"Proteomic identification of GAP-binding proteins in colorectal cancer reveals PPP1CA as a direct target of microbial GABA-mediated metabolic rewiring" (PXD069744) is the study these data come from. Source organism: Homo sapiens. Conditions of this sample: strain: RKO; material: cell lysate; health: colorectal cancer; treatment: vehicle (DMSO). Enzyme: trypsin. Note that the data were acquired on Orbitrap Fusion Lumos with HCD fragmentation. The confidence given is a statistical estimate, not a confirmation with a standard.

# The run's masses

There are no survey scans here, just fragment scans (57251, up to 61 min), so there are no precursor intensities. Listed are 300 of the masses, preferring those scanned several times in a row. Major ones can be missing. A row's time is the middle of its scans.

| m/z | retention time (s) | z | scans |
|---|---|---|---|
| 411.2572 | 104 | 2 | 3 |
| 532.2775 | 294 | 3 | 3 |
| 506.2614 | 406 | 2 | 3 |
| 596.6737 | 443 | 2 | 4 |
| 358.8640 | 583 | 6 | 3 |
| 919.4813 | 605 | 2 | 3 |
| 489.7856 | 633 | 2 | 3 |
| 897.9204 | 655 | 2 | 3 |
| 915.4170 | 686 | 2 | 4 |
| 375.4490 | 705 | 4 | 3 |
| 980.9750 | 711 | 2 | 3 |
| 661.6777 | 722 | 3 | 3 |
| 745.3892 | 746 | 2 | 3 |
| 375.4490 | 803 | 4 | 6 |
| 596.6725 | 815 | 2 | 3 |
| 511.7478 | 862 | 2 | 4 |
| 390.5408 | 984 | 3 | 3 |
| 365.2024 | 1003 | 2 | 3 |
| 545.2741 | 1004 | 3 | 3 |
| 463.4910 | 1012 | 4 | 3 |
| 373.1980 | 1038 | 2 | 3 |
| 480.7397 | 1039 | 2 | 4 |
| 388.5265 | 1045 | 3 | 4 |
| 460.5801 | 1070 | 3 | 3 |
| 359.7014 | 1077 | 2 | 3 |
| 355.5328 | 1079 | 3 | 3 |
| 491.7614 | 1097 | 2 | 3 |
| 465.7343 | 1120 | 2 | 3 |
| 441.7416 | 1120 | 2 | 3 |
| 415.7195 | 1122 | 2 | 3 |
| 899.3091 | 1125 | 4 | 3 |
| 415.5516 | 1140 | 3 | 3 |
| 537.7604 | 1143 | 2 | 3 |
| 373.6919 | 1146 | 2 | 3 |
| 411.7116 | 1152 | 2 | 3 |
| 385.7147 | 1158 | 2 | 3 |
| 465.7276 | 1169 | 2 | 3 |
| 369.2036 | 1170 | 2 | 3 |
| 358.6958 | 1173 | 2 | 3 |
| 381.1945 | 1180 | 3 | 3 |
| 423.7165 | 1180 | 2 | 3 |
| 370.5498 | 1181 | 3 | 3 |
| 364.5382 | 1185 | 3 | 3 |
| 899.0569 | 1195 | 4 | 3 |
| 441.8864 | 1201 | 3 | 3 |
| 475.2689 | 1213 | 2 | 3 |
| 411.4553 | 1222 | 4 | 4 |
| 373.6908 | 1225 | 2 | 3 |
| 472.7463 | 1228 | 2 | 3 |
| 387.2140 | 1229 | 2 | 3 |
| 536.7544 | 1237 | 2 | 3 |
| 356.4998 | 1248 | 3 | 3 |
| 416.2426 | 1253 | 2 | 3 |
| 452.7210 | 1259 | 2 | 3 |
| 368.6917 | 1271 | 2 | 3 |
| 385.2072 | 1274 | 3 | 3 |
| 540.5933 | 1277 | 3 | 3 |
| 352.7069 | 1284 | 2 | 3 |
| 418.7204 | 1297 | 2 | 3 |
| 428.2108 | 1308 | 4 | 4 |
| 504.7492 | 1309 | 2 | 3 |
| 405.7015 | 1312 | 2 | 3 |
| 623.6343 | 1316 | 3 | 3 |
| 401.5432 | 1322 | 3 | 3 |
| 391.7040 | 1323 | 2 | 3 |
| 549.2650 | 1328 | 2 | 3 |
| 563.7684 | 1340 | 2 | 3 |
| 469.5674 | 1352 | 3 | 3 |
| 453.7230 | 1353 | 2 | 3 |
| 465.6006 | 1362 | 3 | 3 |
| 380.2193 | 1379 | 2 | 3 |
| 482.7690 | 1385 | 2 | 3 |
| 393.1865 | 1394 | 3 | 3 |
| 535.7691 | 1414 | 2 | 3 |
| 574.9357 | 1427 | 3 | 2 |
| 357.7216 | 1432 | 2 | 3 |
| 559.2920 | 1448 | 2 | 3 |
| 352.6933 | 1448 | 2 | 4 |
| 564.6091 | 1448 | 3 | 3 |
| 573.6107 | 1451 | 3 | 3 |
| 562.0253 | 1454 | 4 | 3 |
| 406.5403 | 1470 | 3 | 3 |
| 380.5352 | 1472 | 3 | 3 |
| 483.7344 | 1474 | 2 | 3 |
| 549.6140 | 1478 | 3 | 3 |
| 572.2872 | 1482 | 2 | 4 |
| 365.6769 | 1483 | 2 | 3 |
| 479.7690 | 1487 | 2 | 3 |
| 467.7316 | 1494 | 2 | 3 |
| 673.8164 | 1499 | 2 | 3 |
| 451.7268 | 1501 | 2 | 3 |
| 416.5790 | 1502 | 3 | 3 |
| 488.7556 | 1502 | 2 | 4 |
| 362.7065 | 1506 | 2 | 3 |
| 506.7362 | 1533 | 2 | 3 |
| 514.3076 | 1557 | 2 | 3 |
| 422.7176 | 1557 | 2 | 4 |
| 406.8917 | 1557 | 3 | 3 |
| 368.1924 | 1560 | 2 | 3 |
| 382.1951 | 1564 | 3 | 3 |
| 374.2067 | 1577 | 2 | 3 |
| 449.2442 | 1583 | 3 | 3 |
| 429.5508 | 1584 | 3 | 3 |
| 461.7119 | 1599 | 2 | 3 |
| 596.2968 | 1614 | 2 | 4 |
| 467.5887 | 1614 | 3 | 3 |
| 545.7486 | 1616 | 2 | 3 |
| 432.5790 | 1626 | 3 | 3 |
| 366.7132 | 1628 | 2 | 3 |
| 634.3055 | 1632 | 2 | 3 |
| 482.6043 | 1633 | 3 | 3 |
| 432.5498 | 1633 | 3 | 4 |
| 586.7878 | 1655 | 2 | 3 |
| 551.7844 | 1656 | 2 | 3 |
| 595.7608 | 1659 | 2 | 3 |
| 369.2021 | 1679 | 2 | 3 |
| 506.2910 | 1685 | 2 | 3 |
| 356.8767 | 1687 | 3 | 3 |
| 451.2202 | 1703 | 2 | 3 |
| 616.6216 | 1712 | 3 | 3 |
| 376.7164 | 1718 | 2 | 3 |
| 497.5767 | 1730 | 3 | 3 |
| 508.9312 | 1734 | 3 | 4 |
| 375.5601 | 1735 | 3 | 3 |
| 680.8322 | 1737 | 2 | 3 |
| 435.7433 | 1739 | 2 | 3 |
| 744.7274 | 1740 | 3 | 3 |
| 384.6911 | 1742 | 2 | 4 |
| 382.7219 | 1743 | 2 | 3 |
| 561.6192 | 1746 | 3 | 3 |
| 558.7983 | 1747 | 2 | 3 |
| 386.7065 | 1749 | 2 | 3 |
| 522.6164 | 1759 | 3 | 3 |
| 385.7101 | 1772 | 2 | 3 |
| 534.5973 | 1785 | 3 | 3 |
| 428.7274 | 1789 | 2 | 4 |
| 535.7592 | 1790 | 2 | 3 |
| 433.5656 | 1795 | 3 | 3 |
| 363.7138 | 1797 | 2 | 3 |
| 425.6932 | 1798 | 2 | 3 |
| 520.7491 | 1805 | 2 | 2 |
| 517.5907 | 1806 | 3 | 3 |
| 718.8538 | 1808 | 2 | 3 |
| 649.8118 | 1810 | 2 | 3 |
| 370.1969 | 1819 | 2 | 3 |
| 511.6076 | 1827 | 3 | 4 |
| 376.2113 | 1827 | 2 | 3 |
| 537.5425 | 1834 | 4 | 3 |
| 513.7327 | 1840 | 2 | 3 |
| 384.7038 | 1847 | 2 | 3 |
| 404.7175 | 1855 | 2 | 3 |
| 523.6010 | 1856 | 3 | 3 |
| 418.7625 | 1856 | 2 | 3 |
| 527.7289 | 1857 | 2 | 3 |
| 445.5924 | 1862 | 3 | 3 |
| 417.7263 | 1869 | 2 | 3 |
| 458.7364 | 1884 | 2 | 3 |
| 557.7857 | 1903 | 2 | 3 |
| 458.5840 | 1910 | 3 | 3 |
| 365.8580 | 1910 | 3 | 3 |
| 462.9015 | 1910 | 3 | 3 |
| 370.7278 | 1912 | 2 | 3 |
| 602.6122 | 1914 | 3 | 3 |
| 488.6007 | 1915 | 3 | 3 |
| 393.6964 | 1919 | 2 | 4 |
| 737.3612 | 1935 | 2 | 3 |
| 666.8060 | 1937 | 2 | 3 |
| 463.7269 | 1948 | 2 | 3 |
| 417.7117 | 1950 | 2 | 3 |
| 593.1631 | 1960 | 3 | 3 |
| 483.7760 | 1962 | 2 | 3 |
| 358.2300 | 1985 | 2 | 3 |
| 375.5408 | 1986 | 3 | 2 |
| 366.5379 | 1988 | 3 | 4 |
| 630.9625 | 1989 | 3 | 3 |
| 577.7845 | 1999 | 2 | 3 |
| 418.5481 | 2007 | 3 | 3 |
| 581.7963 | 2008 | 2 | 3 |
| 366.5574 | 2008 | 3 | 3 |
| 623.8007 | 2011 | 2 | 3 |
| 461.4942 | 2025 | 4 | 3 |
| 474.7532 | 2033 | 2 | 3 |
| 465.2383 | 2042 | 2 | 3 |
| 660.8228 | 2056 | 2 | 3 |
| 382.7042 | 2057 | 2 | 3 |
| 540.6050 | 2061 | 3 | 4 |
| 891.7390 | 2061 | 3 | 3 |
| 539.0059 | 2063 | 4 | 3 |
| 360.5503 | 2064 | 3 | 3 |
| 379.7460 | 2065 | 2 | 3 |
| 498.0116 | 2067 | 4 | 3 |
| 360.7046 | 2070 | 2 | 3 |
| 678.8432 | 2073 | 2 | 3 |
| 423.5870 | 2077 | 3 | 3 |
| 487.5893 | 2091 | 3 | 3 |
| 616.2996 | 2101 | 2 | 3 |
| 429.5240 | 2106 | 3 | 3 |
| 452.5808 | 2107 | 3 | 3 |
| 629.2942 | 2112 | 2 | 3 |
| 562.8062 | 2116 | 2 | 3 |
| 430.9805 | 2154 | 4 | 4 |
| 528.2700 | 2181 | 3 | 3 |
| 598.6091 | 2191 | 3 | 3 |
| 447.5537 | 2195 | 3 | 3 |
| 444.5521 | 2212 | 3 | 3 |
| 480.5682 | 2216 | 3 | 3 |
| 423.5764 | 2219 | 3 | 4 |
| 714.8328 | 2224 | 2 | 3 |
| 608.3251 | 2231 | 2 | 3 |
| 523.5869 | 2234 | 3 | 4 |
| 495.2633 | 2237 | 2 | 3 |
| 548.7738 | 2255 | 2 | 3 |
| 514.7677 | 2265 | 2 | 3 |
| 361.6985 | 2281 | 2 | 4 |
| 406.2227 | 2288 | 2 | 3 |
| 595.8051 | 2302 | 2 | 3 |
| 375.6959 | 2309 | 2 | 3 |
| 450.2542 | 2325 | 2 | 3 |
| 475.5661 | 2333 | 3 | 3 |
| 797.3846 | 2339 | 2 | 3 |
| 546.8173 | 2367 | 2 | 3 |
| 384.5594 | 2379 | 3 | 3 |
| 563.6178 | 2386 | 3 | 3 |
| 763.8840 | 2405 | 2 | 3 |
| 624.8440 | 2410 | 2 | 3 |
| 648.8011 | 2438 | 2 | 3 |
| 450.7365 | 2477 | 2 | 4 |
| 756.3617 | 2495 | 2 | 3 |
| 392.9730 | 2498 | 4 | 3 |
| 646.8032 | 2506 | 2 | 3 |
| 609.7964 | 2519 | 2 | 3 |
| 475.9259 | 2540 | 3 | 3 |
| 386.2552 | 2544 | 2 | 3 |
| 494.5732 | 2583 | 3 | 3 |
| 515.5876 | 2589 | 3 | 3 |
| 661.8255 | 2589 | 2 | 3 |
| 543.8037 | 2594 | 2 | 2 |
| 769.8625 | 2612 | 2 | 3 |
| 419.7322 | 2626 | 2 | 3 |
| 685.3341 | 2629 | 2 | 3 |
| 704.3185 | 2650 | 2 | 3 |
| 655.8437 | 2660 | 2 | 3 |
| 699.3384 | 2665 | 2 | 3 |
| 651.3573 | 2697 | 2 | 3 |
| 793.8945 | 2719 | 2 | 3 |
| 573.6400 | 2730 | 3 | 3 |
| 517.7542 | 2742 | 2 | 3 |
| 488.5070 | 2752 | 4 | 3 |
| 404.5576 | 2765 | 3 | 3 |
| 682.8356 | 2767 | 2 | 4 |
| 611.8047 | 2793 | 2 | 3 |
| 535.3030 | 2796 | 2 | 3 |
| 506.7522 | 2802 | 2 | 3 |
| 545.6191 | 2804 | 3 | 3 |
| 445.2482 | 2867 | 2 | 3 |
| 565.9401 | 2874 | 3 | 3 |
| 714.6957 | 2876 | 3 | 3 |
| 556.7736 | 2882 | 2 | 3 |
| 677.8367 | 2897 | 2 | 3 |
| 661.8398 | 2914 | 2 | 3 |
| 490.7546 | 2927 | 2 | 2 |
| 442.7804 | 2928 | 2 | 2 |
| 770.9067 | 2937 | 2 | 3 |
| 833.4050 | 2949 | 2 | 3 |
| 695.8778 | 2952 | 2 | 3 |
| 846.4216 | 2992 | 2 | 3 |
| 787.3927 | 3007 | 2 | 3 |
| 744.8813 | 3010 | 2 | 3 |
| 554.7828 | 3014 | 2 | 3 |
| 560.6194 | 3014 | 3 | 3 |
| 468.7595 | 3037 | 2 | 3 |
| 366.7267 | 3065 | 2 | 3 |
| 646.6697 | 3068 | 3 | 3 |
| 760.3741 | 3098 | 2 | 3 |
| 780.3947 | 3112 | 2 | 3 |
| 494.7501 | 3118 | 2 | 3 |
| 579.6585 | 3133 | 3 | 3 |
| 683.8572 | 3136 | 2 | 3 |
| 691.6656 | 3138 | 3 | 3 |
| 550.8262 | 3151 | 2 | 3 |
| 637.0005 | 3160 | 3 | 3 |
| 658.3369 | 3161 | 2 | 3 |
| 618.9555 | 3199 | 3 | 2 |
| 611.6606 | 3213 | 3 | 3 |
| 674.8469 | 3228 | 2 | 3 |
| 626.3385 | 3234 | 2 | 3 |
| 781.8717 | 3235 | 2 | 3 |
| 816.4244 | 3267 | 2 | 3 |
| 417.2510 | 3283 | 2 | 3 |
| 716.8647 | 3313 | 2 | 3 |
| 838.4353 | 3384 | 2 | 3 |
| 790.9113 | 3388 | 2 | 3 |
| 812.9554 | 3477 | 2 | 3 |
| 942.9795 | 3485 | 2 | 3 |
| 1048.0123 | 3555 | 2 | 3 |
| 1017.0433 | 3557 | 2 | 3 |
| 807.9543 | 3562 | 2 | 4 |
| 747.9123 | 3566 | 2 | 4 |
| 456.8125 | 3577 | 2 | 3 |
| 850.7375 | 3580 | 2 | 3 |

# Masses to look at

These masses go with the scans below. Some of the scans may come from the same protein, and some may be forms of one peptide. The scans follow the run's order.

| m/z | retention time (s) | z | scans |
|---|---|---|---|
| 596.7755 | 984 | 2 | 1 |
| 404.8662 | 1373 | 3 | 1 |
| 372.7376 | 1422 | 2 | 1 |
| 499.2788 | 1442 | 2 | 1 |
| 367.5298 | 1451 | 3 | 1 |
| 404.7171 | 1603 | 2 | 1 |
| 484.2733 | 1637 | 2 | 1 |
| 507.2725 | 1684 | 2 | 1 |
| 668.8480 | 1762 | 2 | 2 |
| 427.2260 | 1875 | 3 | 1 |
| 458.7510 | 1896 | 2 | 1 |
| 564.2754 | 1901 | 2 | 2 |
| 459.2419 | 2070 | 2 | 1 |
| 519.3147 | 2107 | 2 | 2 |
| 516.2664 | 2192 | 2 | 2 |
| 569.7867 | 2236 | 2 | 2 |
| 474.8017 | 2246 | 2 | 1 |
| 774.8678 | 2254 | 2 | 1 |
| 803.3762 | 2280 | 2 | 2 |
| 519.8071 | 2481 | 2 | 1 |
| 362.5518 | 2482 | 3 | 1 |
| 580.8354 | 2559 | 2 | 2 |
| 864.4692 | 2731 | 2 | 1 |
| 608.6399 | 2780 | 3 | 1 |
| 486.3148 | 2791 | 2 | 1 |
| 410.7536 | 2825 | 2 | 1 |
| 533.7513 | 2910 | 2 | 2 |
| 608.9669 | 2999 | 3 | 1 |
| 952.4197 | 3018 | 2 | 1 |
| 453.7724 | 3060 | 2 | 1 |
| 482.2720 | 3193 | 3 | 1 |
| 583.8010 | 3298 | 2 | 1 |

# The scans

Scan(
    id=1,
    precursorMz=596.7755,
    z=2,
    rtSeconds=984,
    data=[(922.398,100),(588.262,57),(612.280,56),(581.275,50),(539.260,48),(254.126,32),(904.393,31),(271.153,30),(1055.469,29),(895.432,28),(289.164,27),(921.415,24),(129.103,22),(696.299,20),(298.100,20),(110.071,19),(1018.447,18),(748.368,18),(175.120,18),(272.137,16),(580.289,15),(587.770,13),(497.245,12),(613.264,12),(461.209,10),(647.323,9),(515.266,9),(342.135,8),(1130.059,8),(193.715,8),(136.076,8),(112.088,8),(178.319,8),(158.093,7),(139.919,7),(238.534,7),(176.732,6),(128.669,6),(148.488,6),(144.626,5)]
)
Likeliest peptide: NRPEDYQ(deam)GGR
Reliability: high
Protein: Protein disulfide-isomerase A6 (PDIA6, Q15084)
Ions assigned: 112.088 (imm. R-17); 136.076 (imm. Y); 158.093 (y1-17); 175.120 (y1); 254.126 (b2-17); 271.153 (b2); 272.137 (y3-17); 289.164 (y3); 342.135 (PED internal); 497.245 (b4); 581.275 (y5); 587.770 (precursor-18^2); 588.262 (precursor-17^2); 612.280 (b5); 696.299 (y6); 904.393 (b7); 922.398 (y8); 1018.447 (b9)

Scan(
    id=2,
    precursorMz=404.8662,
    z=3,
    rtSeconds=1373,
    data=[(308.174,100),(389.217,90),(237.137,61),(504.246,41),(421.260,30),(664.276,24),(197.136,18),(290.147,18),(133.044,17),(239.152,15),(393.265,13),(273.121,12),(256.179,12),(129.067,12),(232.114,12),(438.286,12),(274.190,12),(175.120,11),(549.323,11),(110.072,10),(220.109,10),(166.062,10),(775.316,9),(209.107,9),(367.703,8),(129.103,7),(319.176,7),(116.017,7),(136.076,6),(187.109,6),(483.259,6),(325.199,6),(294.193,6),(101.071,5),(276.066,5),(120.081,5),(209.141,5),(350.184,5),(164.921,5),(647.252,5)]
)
Likeliest peptide: VHAIQC(cam)DVRD
Reliability: high
Protein: 2,4-dienoyl-CoA reductase [(3E)-enoyl-CoA-producing], mitochondrial (DECR1, Q16698)
Ions assigned: 101.071 (imm. Q); 110.072 (imm. H); 133.044 (imm. C(cam)); 209.107 (HA internal); 209.141 (a2); 237.137 (b2); 256.179 (VR internal); 273.121 (y2-17); 276.066 (C(cam)D internal); 290.147 (y2); 308.174 (b3); 389.217 (y3); 393.265 (a4); 421.260 (b4); 504.246 (y4); 549.323 (b5); 647.252 (y5-17); 664.276 (y5); 775.316 (y6-17)

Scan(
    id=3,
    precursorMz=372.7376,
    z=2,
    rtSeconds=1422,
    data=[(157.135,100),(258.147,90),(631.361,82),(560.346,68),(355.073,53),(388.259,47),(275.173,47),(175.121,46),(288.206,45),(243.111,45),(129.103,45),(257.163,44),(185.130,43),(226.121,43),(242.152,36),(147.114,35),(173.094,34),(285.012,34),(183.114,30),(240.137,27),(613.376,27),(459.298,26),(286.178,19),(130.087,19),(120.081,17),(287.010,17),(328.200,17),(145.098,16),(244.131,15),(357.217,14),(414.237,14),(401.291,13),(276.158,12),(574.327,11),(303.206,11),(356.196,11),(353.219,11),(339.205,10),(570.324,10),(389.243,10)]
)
Likeliest peptide: LATALQK
Reliability: high
Protein: Tropomyosin alpha-4 chain (TPM4, P67936) (or a close relative)
Ions assigned: 129.103 (y1-18); 130.087 (y1-17); 145.098 (AT-28 internal); 147.114 (y1); 157.135 (a2); 173.094 (AT internal); 185.130 (b2); 226.121 (ATA-18 internal); 242.152 (LQ internal); 244.131 (ATA internal); 257.163 (y2-18); 258.147 (y2-17); 275.173 (y2); 286.178 (b3); 339.205 (b4-18); 357.217 (b4); 388.259 (y3); 414.237 (TALQ internal); 459.298 (y4); 560.346 (y5); 613.376 (y6-18)

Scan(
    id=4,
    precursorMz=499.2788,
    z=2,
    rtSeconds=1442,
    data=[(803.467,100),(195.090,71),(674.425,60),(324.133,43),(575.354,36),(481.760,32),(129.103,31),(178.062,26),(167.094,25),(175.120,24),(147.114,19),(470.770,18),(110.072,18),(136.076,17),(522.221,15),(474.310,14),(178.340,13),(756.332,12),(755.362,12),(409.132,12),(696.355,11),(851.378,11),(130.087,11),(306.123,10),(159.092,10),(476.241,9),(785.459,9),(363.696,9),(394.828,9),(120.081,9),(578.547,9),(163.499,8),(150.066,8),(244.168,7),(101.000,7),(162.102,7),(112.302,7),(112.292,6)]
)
Likeliest peptide: GHEVTLVSR
Reliability: high
Protein: Epimerase family protein SDR39U1 (SDR39U1, Q9NRG7)
Ions assigned: 110.072 (imm. H); 167.094 (a2); 175.120 (y1); 195.090 (b2); 306.123 (b3-18); 324.133 (b3); 470.770 (y8^2); 474.310 (y4); 575.354 (y5); 674.425 (y6); 785.459 (y7-18); 803.467 (y7)

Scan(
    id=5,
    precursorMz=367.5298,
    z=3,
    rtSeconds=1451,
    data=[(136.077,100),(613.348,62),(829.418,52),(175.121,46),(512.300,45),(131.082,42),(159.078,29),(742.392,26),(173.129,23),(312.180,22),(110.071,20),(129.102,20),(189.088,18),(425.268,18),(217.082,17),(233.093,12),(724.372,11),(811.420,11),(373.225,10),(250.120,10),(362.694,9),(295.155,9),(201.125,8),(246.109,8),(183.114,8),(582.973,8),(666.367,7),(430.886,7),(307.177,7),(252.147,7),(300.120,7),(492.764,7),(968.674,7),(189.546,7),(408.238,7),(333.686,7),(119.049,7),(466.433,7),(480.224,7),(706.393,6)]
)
Likeliest peptide: LSASETSLHR
Reliability: high
Protein: Early endosome antigen 1 (EEA1, Q15075)
Ions assigned: 110.071 (imm. H); 131.082 (SA-28 internal); 159.078 (SA internal); 173.129 (a2); 175.121 (y1); 183.114 (b2-18); 189.088 (TS internal); 201.125 (b2); 217.082 (SE internal); 246.109 (SAS internal); 295.155 (y2-17); 307.177 (y5^2); 312.180 (y2); 362.694 (y6-18^2); 408.238 (y3-17); 425.268 (y3); 512.300 (y4); 613.348 (y5); 742.392 (y6); 811.420 (y7-18); 829.418 (y7)

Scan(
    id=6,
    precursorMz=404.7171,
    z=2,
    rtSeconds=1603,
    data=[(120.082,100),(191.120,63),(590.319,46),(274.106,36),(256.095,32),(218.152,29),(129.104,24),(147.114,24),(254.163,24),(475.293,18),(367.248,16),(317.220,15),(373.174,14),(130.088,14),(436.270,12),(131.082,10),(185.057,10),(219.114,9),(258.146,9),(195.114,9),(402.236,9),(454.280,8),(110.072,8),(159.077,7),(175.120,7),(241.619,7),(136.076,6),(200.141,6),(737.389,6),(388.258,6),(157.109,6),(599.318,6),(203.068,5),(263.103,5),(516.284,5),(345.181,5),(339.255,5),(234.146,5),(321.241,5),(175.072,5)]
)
Likeliest peptide: AFDSAVAK
Reliability: high
Protein: MICOS complex subunit MIC60 (IMMT, Q16891)
Ions assigned: 120.082 (imm. F); 129.104 (y1-18); 130.088 (y1-17); 131.082 (SA-28 internal); 147.114 (y1); 159.077 (SA internal); 175.072 (DS-28 internal); 185.057 (DS-18 internal); 191.120 (a2); 200.141 (y2-18); 203.068 (DS internal); 218.152 (y2); 219.114 (b2); 256.095 (DSA-18 internal); 258.146 (SAV internal); 263.103 (FD internal); 274.106 (DSA internal); 317.220 (y3); 373.174 (DSAV internal); 388.258 (y4); 475.293 (y5); 590.319 (y6); 737.389 (y7)

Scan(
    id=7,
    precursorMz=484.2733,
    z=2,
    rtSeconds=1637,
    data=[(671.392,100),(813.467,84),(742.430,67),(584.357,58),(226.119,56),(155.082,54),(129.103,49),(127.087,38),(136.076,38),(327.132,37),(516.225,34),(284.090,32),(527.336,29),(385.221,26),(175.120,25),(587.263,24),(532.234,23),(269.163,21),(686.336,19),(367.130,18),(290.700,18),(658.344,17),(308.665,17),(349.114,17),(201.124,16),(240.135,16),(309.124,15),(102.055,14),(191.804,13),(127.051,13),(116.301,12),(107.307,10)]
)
Likeliest peptide: GPAASGPAAIR
Reliability: high
Protein: Spermidine synthase (SRM, P19623)
Ions assigned: 127.087 (a2); 155.082 (b2); 175.120 (y1); 226.119 (b3); 240.135 (PAA internal); 527.336 (y5); 584.357 (y6); 671.392 (y7); 742.430 (y8); 813.467 (y9)

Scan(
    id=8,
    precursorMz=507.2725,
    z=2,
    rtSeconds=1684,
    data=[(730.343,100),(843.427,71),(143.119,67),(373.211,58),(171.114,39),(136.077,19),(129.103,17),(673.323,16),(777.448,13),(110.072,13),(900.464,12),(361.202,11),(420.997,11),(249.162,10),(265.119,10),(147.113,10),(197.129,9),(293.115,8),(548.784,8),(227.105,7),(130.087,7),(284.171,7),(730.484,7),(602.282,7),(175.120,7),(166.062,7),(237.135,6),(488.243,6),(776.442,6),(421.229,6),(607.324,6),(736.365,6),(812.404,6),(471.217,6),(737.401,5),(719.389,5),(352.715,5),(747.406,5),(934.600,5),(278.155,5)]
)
Likeliest peptide: AVLGANDPEK
Reliability: high
Protein: Sterol-4-alpha-carboxylate 3-dehydrogenase, decarboxylating (NSDHL, Q15738)
Ions assigned: 129.103 (y1-18); 130.087 (y1-17); 143.119 (a2); 147.113 (y1); 171.114 (b2); 227.105 (PE internal); 373.211 (y3); 471.217 (y4-17); 488.243 (y4); 602.282 (y5); 673.323 (y6); 730.343 (y7); 843.427 (y8)

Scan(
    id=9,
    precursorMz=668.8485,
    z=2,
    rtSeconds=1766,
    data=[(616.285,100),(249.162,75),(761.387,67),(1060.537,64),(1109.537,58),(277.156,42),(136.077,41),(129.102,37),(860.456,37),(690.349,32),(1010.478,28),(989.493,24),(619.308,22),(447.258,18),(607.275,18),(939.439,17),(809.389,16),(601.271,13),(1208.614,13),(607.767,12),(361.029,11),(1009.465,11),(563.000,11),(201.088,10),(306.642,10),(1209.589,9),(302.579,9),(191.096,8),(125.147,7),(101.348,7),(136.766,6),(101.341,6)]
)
Likeliest peptide: YLAEVAAGDDK(cam)K
Reliability: low
Runners-up: YLAEVAAGDD(cam)KK - very low
Positional isomers that this scan does not fully resolve.
Protein: 14-3-3 protein zeta/delta (YWHAZ, P63104), if the peptide is right
Ions assigned (first sequence): 129.102 (y1-18); 136.077 (imm. Y); 201.088 (AE internal); 249.162 (a2); 277.156 (b2); 447.258 (y3); 619.308 (y5); 690.349 (y6); 761.387 (y7); 860.456 (y8); 989.493 (y9); 1060.537 (y10)

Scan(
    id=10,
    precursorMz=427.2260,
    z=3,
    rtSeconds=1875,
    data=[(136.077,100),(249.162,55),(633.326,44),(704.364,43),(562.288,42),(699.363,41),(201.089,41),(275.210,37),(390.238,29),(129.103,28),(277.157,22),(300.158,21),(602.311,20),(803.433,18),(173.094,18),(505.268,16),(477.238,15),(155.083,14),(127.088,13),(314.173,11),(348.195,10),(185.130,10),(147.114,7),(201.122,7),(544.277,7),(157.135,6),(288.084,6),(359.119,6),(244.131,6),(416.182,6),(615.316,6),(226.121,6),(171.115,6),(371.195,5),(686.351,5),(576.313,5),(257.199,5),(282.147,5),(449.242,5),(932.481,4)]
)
Likeliest peptide: YLAEVAAGDDKK
Reliability: high
Protein: 14-3-3 protein zeta/delta (YWHAZ, P63104)
Ions assigned: 129.103 (y1-18); 136.077 (imm. Y); 147.114 (y1); 157.135 (LA-28 internal); 171.115 (VA internal); 173.094 (AE-28 internal); 185.130 (LA internal); 201.089 (AE internal); 244.131 (y4-18^2); 249.162 (a2); 257.199 (y2-18); 275.210 (y2); 277.157 (b2); 282.147 (AEV-18 internal); 288.084 (GDD internal); 300.158 (AEV internal); 314.173 (LAE internal); 348.195 (b3); 371.195 (AEVA internal); 390.238 (y3); 416.182 (GDDK internal); 449.242 (a4); 477.238 (b4); 505.268 (y4); 544.277 (y5-18); 562.288 (y5); 576.313 (b5); 615.316 (y6-18); 633.326 (y6); 686.351 (y7-18); 704.364 (y7); 803.433 (y8); 932.481 (y9)

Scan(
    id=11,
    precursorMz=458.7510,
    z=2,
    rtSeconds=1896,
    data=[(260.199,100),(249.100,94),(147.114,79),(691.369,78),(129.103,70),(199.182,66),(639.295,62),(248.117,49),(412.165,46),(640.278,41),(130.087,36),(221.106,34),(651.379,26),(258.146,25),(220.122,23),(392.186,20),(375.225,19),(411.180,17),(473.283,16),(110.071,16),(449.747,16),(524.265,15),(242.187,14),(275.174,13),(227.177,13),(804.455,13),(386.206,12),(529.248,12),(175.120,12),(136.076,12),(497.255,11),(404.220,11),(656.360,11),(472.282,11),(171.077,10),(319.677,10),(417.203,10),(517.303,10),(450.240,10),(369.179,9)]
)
Likeliest peptide: QHYIDLK
Reliability: fairly high
Protein: Nucleoside diphosphate kinase B (NME2, P22392) (or a close relative)
Ions assigned: 110.071 (imm. H); 129.103 (y1-18); 130.087 (y1-17); 136.076 (imm. Y); 147.114 (y1); 242.187 (y2-18); 248.117 (b2-18); 249.100 (b2-17); 260.199 (y2); 375.225 (y3); 386.206 (y6-17^2); 411.180 (b3-18); 412.165 (b3-17); 449.747 (precursor-18^2); 450.240 (precursor-17^2); 524.265 (b4-18); 639.295 (b5-18); 640.278 (b5-17); 651.379 (y5)

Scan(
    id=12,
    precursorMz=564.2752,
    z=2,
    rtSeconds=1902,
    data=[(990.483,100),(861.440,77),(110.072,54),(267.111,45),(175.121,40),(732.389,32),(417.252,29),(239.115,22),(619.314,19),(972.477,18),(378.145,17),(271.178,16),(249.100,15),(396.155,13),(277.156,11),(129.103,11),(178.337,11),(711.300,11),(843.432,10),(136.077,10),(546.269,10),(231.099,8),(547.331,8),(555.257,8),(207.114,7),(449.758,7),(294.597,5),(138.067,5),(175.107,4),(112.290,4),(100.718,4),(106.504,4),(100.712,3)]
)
Likeliest peptide: HEQ(deam)ISDLER
Reliability: high
Protein: Tripeptidyl-peptidase 2 (TPP2, P29144)
Ions assigned: 110.072 (imm. H); 175.121 (y1); 239.115 (a2); 249.100 (b2-18); 267.111 (b2); 378.145 (b3-18); 396.155 (b3); 417.252 (y3); 619.314 (y5); 711.300 (b6); 732.389 (y6); 843.432 (y7-18); 861.440 (y7); 972.477 (y8-18); 990.483 (y8)

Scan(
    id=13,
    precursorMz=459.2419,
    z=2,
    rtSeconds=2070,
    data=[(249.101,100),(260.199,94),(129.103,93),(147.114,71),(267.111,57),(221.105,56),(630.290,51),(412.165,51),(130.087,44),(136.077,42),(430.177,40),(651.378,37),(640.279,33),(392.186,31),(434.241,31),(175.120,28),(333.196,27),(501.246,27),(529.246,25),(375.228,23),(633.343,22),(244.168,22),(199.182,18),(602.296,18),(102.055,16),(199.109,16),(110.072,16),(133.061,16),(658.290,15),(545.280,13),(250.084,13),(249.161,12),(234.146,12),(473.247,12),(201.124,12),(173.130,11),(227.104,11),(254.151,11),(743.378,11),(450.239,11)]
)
Against scan 11, this peptide measures about 0.98 Da heavier. The peaks in common include that scan's y1, y2, y3 and y5.
Likeliest peptide: Q(deam)HYIDLK
Reliability: high
Protein: Nucleoside diphosphate kinase B (NME2, P22392) (or a close relative)
Ions assigned: 102.055 (a1); 110.072 (imm. H); 129.103 (y1-18); 130.087 (y1-17); 136.077 (imm. Y); 147.114 (y1); 249.101 (b2-18); 250.084 (b2-17); 260.199 (y2); 267.111 (b2); 375.228 (y3); 392.186 (YID internal); 412.165 (b3-18); 430.177 (b3); 450.239 (precursor-18^2); 529.246 (HYID internal); 630.290 (a5); 640.279 (b5-18); 651.378 (y5); 658.290 (b5)

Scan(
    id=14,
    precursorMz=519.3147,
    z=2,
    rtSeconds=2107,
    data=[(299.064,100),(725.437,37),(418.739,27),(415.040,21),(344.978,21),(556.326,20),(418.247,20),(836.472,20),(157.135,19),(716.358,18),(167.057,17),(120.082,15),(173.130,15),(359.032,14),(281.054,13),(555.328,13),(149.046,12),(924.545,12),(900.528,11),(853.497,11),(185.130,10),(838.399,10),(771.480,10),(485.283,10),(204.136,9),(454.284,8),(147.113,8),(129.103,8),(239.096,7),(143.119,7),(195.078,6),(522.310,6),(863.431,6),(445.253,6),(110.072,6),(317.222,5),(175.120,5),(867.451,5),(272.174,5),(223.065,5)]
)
Likeliest peptide: LAQGLTHLGK
Reliability: high
Protein: 26S proteasome non-ATPase regulatory subunit 2 (PSMD2, Q13200)
Ions assigned: 110.072 (imm. H); 129.103 (y1-18); 147.113 (y1); 157.135 (a2); 185.130 (b2); 204.136 (y2); 317.222 (y3); 418.247 (y8-18^2); 418.739 (y8-17^2); 454.284 (y4); 555.328 (y5); 725.437 (y7); 836.472 (y8-17); 853.497 (y8)

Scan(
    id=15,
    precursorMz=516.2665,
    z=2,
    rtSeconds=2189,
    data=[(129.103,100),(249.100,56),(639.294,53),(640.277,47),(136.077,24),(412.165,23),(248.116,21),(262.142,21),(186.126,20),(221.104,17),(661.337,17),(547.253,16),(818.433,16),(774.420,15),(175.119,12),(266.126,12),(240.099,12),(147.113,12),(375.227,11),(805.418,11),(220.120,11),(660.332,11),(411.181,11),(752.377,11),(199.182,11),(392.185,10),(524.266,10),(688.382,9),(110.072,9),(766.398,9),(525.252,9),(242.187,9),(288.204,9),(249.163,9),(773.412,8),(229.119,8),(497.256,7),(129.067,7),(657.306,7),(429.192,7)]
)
Relative to scan 11, the neutral mass is about 115.03 Da heavier. Shifted by that mass: scan 11's y1 to 262.142 (y2 here), y2 to 375.227 (y3 here), y5 to 766.398 (y6 here).
Likeliest peptide: QHYIDLKD
Reliability: high
Protein: Nucleoside diphosphate kinase B (NME2, P22392) (or a close relative)
Ions assigned: 110.072 (imm. H); 136.077 (imm. Y); 229.119 (ID internal); 242.187 (LK internal); 248.116 (b2-18); 249.100 (b2-17); 262.142 (y2); 266.126 (b2); 375.227 (y3); 392.185 (YID internal); 411.181 (b3-18); 412.165 (b3-17); 429.192 (b3); 524.266 (b4-18); 525.252 (b4-17); 639.294 (b5-18); 640.277 (b5-17); 657.306 (b5); 752.377 (b6-18); 766.398 (y6)

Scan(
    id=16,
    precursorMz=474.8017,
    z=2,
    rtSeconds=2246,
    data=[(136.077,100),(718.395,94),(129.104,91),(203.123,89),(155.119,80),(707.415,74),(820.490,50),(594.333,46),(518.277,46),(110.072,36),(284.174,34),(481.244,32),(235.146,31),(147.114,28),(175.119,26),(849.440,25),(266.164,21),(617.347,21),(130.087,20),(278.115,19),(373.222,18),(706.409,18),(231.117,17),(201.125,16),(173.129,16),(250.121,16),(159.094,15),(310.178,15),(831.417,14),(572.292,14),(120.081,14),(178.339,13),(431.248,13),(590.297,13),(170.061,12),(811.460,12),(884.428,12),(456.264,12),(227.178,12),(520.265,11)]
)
Likeliest peptide: KLILGNYK
Reliability: high
Protein: Long-chain-fatty-acid--CoA ligase 4 (ACSL4, O60488)
Ions assigned: 129.104 (y1-18); 130.087 (y1-17); 136.077 (imm. Y); 147.114 (y1); 310.178 (y2); 481.244 (y4); 594.333 (y5); 707.415 (y6)

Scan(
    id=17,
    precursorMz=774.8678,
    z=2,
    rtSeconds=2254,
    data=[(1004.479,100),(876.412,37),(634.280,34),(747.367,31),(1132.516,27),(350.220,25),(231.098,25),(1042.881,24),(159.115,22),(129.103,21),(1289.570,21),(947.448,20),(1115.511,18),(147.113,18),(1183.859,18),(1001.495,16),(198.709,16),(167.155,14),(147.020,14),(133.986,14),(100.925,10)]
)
Likeliest peptide: SVTEQGAELSNEER
Reliability: fairly high
Protein: 14-3-3 protein zeta/delta (YWHAZ, P63104)
Ions assigned: 159.115 (a2); 231.098 (TE internal); 634.280 (y5); 747.367 (y6); 876.412 (y7); 947.448 (y8); 1004.479 (y9); 1115.511 (y10-17); 1132.516 (y10)

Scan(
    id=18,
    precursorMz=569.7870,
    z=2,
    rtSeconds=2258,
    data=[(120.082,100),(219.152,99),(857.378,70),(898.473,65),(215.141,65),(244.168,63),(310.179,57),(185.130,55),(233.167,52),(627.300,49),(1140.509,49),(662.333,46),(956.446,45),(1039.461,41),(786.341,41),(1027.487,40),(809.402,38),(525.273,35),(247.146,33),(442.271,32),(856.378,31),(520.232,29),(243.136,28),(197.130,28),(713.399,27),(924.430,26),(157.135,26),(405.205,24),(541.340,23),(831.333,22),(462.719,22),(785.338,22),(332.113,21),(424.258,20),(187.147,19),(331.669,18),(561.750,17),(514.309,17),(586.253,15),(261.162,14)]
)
Likeliest peptide: GIYAVGDVC(cam)GK
Reliability: very low
Runners-up: QEELDRGYK with an M+1 precursor - very low
More than one peptide fits the precursor and some of the fragments.
Protein: Glutathione reductase, mitochondrial (GSR, P00390), if the peptide is right
Ions assigned (first sequence): no ion series assigned

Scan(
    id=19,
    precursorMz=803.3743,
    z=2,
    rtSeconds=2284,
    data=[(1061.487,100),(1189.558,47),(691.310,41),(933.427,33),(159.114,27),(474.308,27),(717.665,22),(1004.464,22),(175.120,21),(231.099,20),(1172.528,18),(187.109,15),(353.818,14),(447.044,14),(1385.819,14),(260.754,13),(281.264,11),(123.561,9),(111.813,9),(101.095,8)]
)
Likeliest peptide: SVTEQGAELSNEE(cam)R
Reliability: very low
Runners-up: SVTEQGAELSNE(cam)ER - very low
Positional isomers that this scan does not fully resolve.
Protein: 14-3-3 protein zeta/delta (YWHAZ, P63104), if the peptide is right
Ions assigned (first sequence): 159.114 (a2); 175.120 (y1); 187.109 (b2); 231.099 (TE internal); 691.310 (y5); 933.427 (y7); 1004.464 (y8); 1061.487 (y9); 1172.528 (y10-17); 1189.558 (y10)

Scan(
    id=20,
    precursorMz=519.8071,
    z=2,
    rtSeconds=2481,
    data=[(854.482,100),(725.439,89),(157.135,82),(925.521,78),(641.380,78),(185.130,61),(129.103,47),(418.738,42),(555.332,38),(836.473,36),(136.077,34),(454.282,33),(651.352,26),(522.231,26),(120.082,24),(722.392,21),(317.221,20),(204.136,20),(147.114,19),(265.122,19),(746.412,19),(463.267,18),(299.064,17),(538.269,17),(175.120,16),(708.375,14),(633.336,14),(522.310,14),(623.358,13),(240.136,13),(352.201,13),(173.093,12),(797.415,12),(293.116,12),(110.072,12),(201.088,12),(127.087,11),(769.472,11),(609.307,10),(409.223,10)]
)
Relative to scan 14, the neutral mass is about 0.98 Da heavier. Shared peaks include that scan's b2, y1, y2, y3, y4, y5 and y7. Moved by the same mass: that scan's y8 to 854.482.
Likeliest peptide: LAQ(deam)GLTHLGK
Reliability: high
Protein: 26S proteasome non-ATPase regulatory subunit 2 (PSMD2, Q13200)
Ions assigned: 110.072 (imm. H); 129.103 (y1-18); 147.114 (y1); 157.135 (a2); 173.093 (AQ(deam)-28 internal); 185.130 (b2); 201.088 (AQ(deam) internal); 204.136 (y2); 317.221 (y3); 352.201 (LTH internal); 409.223 (GLTH internal); 418.738 (y8-18^2); 454.282 (y4); 463.267 (y9^2); 555.332 (y5); 722.392 (b7); 725.439 (y7); 836.473 (y8-18); 854.482 (y8); 925.521 (y9)

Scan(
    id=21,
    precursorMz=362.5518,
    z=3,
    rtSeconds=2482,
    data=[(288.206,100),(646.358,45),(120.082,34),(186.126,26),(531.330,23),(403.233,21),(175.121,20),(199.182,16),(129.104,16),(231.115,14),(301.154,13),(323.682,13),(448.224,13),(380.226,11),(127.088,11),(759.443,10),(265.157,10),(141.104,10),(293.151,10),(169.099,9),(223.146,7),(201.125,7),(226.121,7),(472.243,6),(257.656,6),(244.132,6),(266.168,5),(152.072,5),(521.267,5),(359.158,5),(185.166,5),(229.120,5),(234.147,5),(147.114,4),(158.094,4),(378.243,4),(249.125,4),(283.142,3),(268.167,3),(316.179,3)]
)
Likeliest peptide: NVLIN(deam)KDIR
Reliability: high
Protein: Calreticulin (CALR, P27797)
Ions assigned: 158.094 (y1-17); 175.121 (y1); 186.126 (a2); 201.125 (IN(deam)-28 internal); 229.120 (IN(deam) internal); 244.132 (N(deam)K internal); 257.656 (y4-17^2); 266.168 (y4^2); 288.206 (y2); 323.682 (y5^2); 359.158 (N(deam)KD internal); 380.226 (y6^2); 403.233 (y3); 472.243 (IN(deam)KD internal); 531.330 (y4); 646.358 (y5); 759.443 (y6)

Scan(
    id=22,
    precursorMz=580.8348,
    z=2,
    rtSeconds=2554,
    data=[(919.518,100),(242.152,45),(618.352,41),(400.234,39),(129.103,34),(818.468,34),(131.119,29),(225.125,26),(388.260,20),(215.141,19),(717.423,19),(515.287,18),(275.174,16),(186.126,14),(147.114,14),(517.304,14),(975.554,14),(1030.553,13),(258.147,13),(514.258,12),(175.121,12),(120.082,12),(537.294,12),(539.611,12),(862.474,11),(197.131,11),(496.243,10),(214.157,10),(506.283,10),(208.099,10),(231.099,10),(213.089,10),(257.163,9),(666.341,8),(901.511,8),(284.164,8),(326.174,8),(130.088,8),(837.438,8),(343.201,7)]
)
Likeliest peptide: IQTTVTELQK
Reliability: high
Protein: Early endosome antigen 1 (EEA1, Q15075)
Ions assigned: 129.103 (y1-18); 130.088 (y1-17); 147.114 (y1); 213.089 (TE-18 internal); 214.157 (a2); 225.125 (b2-17); 231.099 (TE internal); 242.152 (b2); 257.163 (y2-18); 258.147 (y2-17); 275.174 (y2); 326.174 (b3-17); 343.201 (b3); 388.260 (y3); 515.287 (y9-18^2); 517.304 (y4); 618.352 (y5); 717.423 (y6); 818.468 (y7); 901.511 (y8-18); 919.518 (y8); 1030.553 (y9-17)

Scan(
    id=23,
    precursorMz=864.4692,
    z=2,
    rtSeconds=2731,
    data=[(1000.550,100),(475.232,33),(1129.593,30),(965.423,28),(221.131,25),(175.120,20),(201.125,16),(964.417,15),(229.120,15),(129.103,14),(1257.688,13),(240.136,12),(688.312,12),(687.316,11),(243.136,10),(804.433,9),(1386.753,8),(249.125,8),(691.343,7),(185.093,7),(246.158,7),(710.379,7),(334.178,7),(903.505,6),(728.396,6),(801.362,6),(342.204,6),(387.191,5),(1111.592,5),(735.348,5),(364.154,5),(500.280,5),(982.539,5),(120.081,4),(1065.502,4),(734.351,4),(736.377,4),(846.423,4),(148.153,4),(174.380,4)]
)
Likeliest peptide: EVLEKQ(deam)PVLSQTEAR
Reliability: high
Protein: Proteasome subunit beta type-4 (PSMB4, P28070)
Ions assigned: 175.120 (y1); 201.125 (a2); 229.120 (b2); 243.136 (LE internal); 246.158 (y2); 342.204 (b3); 387.191 (EKQ(deam) internal); 691.343 (y6); 710.379 (b6-18); 728.396 (b6); 804.433 (y7); 903.505 (y8); 982.539 (y9-18); 1000.550 (y9); 1111.592 (y10-18); 1129.593 (y10); 1257.688 (y11)

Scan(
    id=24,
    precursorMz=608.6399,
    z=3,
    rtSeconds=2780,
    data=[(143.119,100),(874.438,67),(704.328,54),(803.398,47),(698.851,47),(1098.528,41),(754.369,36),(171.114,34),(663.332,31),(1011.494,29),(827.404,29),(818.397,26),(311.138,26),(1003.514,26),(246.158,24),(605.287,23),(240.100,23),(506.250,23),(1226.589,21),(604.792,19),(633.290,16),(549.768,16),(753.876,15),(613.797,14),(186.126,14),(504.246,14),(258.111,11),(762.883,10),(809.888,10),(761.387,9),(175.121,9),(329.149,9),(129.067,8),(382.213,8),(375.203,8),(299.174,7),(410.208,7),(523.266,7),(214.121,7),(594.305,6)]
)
Likeliest peptide: GIEQAVQSHAVAEEEAR
Reliability: high
Protein: MICOS complex subunit MIC60 (IMMT, Q16891)
Ions assigned: 143.119 (a2); 171.114 (b2); 175.121 (y1); 240.100 (EQ-18 internal); 246.158 (y2); 258.111 (EQ internal); 299.174 (QAV internal); 311.138 (EQA-18 internal); 329.149 (EQA internal); 375.203 (y3); 410.208 (b4-18); 504.246 (y4); 506.250 (y9^2); 549.768 (y10^2); 604.792 (y11-18^2); 605.287 (y11-17^2); 613.797 (y11^2); 633.290 (y5); 663.332 (y12^2); 698.851 (y13^2); 704.328 (y6); 753.876 (y14-18^2); 754.369 (y14-17^2); 762.883 (y14^2); 803.398 (y7); 818.397 (y15-18^2); 827.404 (y15^2); 874.438 (y8); 1003.514 (b10-18); 1011.494 (y9); 1098.528 (y10); 1226.589 (y11)

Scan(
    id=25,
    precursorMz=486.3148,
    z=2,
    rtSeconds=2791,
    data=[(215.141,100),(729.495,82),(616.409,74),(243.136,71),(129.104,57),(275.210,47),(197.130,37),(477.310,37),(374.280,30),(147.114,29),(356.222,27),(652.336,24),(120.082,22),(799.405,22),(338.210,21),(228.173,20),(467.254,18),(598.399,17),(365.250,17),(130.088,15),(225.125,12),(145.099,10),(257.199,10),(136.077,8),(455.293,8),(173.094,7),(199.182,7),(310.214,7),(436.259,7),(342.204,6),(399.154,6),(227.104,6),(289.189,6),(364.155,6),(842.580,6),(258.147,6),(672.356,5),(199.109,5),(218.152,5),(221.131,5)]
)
Likeliest peptide: unidentified

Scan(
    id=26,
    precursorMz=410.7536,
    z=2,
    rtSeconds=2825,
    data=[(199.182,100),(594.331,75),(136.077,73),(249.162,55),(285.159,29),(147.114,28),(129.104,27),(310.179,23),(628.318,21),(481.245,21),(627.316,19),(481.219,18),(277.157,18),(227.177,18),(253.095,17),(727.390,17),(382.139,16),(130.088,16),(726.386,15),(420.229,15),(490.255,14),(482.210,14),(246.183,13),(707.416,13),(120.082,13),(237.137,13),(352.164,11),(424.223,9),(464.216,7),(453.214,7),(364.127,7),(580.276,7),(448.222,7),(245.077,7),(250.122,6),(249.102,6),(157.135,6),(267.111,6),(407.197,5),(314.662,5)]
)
Relative to scan 16, this peptide measures about 128.10 Da lighter. Recurring here: scan 16's y1, y2, y4, y5 and y6.
Likeliest peptide: LILGNYK
Reliability: high
Protein: Long-chain-fatty-acid--CoA ligase 4 (ACSL4, O60488)
Ions assigned: 129.104 (y1-18); 130.088 (y1-17); 136.077 (imm. Y); 147.114 (y1); 199.182 (a2); 227.177 (b2); 285.159 (LGN internal); 310.179 (y2); 407.197 (y3-17); 424.223 (y3); 448.222 (LGNY internal); 464.216 (y4-17); 481.245 (y4); 594.331 (y5); 707.416 (y6)

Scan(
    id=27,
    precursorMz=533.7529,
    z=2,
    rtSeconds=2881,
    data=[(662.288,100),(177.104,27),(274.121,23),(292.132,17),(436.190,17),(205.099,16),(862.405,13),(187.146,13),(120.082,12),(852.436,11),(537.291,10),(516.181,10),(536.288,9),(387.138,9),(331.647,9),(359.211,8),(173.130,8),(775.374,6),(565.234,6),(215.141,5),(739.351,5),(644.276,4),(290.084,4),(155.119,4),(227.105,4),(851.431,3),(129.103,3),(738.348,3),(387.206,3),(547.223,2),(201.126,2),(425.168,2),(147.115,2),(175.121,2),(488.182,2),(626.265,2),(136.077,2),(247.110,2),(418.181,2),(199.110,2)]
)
Likeliest peptide: GFSIPEC(cam)Q(deam)K
Reliability: high
Protein: Citrate synthase, mitochondrial (CS, O75390)
Ions assigned: 120.082 (imm. F); 129.103 (y1-18); 147.115 (y1); 173.130 (SI-28 internal); 177.104 (a2); 199.110 (PE-28 internal); 201.126 (SI internal); 205.099 (b2); 227.105 (PE internal); 274.121 (b3-18); 290.084 (EC(cam) internal); 292.132 (b3); 331.647 (y5^2); 387.138 (PEC(cam) internal); 387.206 (b4-18); 418.181 (y3-18); 436.190 (y3); 516.181 (PEC(cam)Q(deam) internal); 547.223 (y4-18); 565.234 (y4); 644.276 (y5-18); 662.288 (y5); 775.374 (y6); 862.405 (y7)

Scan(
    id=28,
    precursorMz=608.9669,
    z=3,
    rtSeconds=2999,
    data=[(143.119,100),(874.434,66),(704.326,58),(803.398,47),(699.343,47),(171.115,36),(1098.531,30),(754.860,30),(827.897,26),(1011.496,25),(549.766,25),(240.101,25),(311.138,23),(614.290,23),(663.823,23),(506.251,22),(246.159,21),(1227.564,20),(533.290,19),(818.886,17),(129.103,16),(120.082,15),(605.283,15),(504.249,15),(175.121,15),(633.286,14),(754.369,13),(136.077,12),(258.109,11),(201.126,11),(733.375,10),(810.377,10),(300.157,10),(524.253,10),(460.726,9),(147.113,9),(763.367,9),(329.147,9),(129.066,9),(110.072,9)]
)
Against scan 24, the neutral mass is about 0.98 Da heavier. The peaks in common include that scan's y5, y6, y7, y8, y9, y9^2, y10 and y10^2. Shifted by that mass, divided by the ion's charge: scan 24's y11 to 1227.564, y11^2 to 614.290, y12^2 to 663.823, y13^2 to 699.343, y14^2 to 763.367.
Likeliest peptide: GIEQAVQ(deam)SHAVAEEEAR
Reliability: high
Protein: MICOS complex subunit MIC60 (IMMT, Q16891)
Ions assigned: 110.072 (imm. H); 143.119 (a2); 171.115 (b2); 175.121 (y1); 240.101 (EQ-18 internal); 246.159 (y2); 258.109 (EQ internal); 300.157 (b3); 311.138 (EQA-18 internal); 329.147 (EQA internal); 504.249 (y4); 506.251 (y9^2); 549.766 (y10^2); 605.283 (y11-18^2); 614.290 (y11^2); 633.286 (y5); 663.823 (y12^2); 699.343 (y13^2); 704.326 (y6); 754.369 (y14-18^2); 754.860 (y14-17^2); 763.367 (y14^2); 803.398 (y7); 818.886 (y15-18^2); 827.897 (y15^2); 874.434 (y8); 1011.496 (y9); 1098.531 (y10); 1227.564 (y11)

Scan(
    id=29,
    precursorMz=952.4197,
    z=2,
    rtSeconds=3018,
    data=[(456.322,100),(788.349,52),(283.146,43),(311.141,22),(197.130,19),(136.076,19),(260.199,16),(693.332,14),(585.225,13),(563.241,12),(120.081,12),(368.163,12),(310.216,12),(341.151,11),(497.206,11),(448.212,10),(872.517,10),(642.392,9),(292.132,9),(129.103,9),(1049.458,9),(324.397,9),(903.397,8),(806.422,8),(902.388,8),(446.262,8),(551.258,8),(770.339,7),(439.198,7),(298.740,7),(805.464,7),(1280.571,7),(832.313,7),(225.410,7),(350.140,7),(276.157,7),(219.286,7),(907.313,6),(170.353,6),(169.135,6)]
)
Likeliest peptide: no reliable match

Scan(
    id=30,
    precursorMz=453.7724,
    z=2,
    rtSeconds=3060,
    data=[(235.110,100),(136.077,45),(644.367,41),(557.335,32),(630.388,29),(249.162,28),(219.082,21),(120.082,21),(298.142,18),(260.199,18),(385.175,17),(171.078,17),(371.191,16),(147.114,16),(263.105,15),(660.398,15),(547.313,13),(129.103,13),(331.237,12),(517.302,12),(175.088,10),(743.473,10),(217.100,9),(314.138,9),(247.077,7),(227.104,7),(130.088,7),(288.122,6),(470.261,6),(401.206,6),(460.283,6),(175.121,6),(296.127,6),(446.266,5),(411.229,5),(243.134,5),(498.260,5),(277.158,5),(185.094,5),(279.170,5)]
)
Likeliest peptide: YLLEQIK
Reliability: medium
Runners-up: YLLEQLK - very low; YIIEQIK - very low
The I/L forms fit the peaks equally well.
Protein: Dynein axonemal heavy chain 5 (DNAH5, Q8TE73) (or a close relative)
Ions assigned (first sequence): 129.103 (y1-18); 130.088 (y1-17); 136.077 (imm. Y); 147.114 (y1); 249.162 (a2); 260.199 (y2); 277.158 (b2); 517.302 (y4); 630.388 (y5); 743.473 (y6)
Likely interfering peptide: DFSPEALK/2 at m/z 453.74, with 263.105 (b2); 331.237 (y3); 460.283 (y4); 557.335 (y5); 644.367 (y6)

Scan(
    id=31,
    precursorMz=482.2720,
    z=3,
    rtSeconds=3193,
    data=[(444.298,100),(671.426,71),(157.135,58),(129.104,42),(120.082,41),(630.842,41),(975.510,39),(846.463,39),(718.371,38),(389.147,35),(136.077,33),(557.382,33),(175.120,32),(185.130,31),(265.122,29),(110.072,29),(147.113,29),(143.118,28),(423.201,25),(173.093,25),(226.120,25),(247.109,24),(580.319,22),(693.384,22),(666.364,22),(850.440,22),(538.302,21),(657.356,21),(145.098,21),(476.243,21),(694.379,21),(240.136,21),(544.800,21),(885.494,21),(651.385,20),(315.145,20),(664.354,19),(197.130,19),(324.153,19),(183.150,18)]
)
Relative to scan 3, the neutral mass is about 700.33 Da heavier. The peaks in common include scan 3's b2 and y1. Moved by the same mass: scan 3's y2 to 975.510 (y8 here).
Likeliest peptide: LATALQ(deam)KLEEAEK
Reliability: high
Protein: Tropomyosin alpha-4 chain (TPM4, P67936) (or a close relative)
Ions assigned: 129.104 (y1-18); 147.113 (y1); 157.135 (a2); 185.130 (b2); 476.243 (y4); 544.800 (y9^2); 580.319 (y10^2); 630.842 (y11^2); 657.356 (y12-18^2); 666.364 (y12^2); 718.371 (y6); 846.463 (y7); 975.510 (y8)

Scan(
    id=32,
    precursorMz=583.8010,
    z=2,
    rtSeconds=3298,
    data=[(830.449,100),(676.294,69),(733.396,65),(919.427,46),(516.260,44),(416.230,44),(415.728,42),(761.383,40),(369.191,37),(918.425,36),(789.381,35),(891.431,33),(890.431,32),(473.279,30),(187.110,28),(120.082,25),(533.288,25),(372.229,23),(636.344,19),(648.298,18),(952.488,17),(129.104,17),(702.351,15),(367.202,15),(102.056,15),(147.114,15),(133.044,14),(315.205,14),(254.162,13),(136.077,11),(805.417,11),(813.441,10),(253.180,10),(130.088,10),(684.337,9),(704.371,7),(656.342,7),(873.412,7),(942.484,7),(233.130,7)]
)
Likeliest peptide: unidentified

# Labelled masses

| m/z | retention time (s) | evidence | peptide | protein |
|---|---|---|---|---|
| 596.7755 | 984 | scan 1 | NRPEDYQ(deam)GGR | PDIA6 |
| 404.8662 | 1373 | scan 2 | VHAIQC(cam)DVRD | DECR1 |
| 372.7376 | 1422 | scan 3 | LATALQK | TPM4 (or a close relative) |
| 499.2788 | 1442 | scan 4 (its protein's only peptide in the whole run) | GHEVTLVSR | SDR39U1 (rests on one peptide) |
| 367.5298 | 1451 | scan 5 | LSASETSLHR | EEA1 |
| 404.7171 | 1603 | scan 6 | AFDSAVAK | IMMT |
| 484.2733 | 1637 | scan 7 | GPAASGPAAIR | SRM |
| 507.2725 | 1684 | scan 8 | AVLGANDPEK | NSDHL |
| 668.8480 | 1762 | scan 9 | YLAEVAAGDDK(cam)K (only a guess) | YWHAZ, if the peptide is right |
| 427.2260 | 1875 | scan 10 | YLAEVAAGDDKK | YWHAZ |
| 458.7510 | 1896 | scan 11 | QHYIDLK | NME2 (or a close relative) |
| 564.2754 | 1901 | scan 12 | HEQ(deam)ISDLER | TPP2 |
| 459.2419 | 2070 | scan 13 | Q(deam)HYIDLK | NME2 (or a close relative) |
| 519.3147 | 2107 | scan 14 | LAQGLTHLGK | PSMD2 |
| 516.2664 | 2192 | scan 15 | QHYIDLKD | NME2 (or a close relative) |
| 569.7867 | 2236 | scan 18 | GIYAVGDVC(cam)GK (only a guess) | GSR, if the peptide is right |
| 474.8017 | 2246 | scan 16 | KLILGNYK | ACSL4 |
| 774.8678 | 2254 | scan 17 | SVTEQGAELSNEER | YWHAZ |
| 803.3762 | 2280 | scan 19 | SVTEQGAELSNEE(cam)R (only a guess) | YWHAZ, if the peptide is right |
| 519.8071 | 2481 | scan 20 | LAQ(deam)GLTHLGK | PSMD2 |
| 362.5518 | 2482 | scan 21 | NVLIN(deam)KDIR | CALR |
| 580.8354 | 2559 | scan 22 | IQTTVTELQK | EEA1 |
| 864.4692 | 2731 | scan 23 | EVLEKQ(deam)PVLSQTEAR | PSMB4 |
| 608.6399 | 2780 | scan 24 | GIEQAVQSHAVAEEEAR | IMMT |
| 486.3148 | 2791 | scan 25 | not assigned | - |
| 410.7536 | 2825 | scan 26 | LILGNYK | ACSL4 |
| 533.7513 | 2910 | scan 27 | GFSIPEC(cam)Q(deam)K | CS |
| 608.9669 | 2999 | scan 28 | GIEQAVQ(deam)SHAVAEEEAR | IMMT |
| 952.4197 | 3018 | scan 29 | not assigned | - |
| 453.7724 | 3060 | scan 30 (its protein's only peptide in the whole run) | YLLEQIK (I or L uncertain) | DNAH5 (or a close relative) (rests on one peptide) |
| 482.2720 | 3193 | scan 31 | LATALQ(deam)KLEEAEK | TPM4 (or a close relative) |
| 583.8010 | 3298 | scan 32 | not assigned | - |

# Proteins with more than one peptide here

- Scans 3 and 31: 2 peptides of Tropomyosin alpha-4 chain (TPM4, P67936). These scans cover residues 70-82 of its 248 residues. Each could also come from a close relative.
- Scans 5 and 22: 2 peptides of Early endosome antigen 1 (EEA1, Q15075). These scans cover residues 353-362 and 834-843 of its 1411 residues.
- Scans 6, 24 and 28: 2 peptides of MICOS complex subunit MIC60 (IMMT, Q16891). These scans cover residues 444-451 and 548-564 of its 758 residues.
- Scans 10 and 17: 2 peptides of 14-3-3 protein zeta/delta (YWHAZ, P63104). These scans cover residues 28-41 and 128-139 of its 245 residues. Scans 9 and 19 may belong here too.
- Scans 11, 13 and 15: 2 peptides of Nucleoside diphosphate kinase B (NME2, P22392). These scans cover residues 50-57 of its 152 residues. Each could also come from a close relative.
- Scans 16 and 26: 2 peptides of Long-chain-fatty-acid--CoA ligase 4 (ACSL4, O60488). These scans cover residues 117-124 of its 711 residues.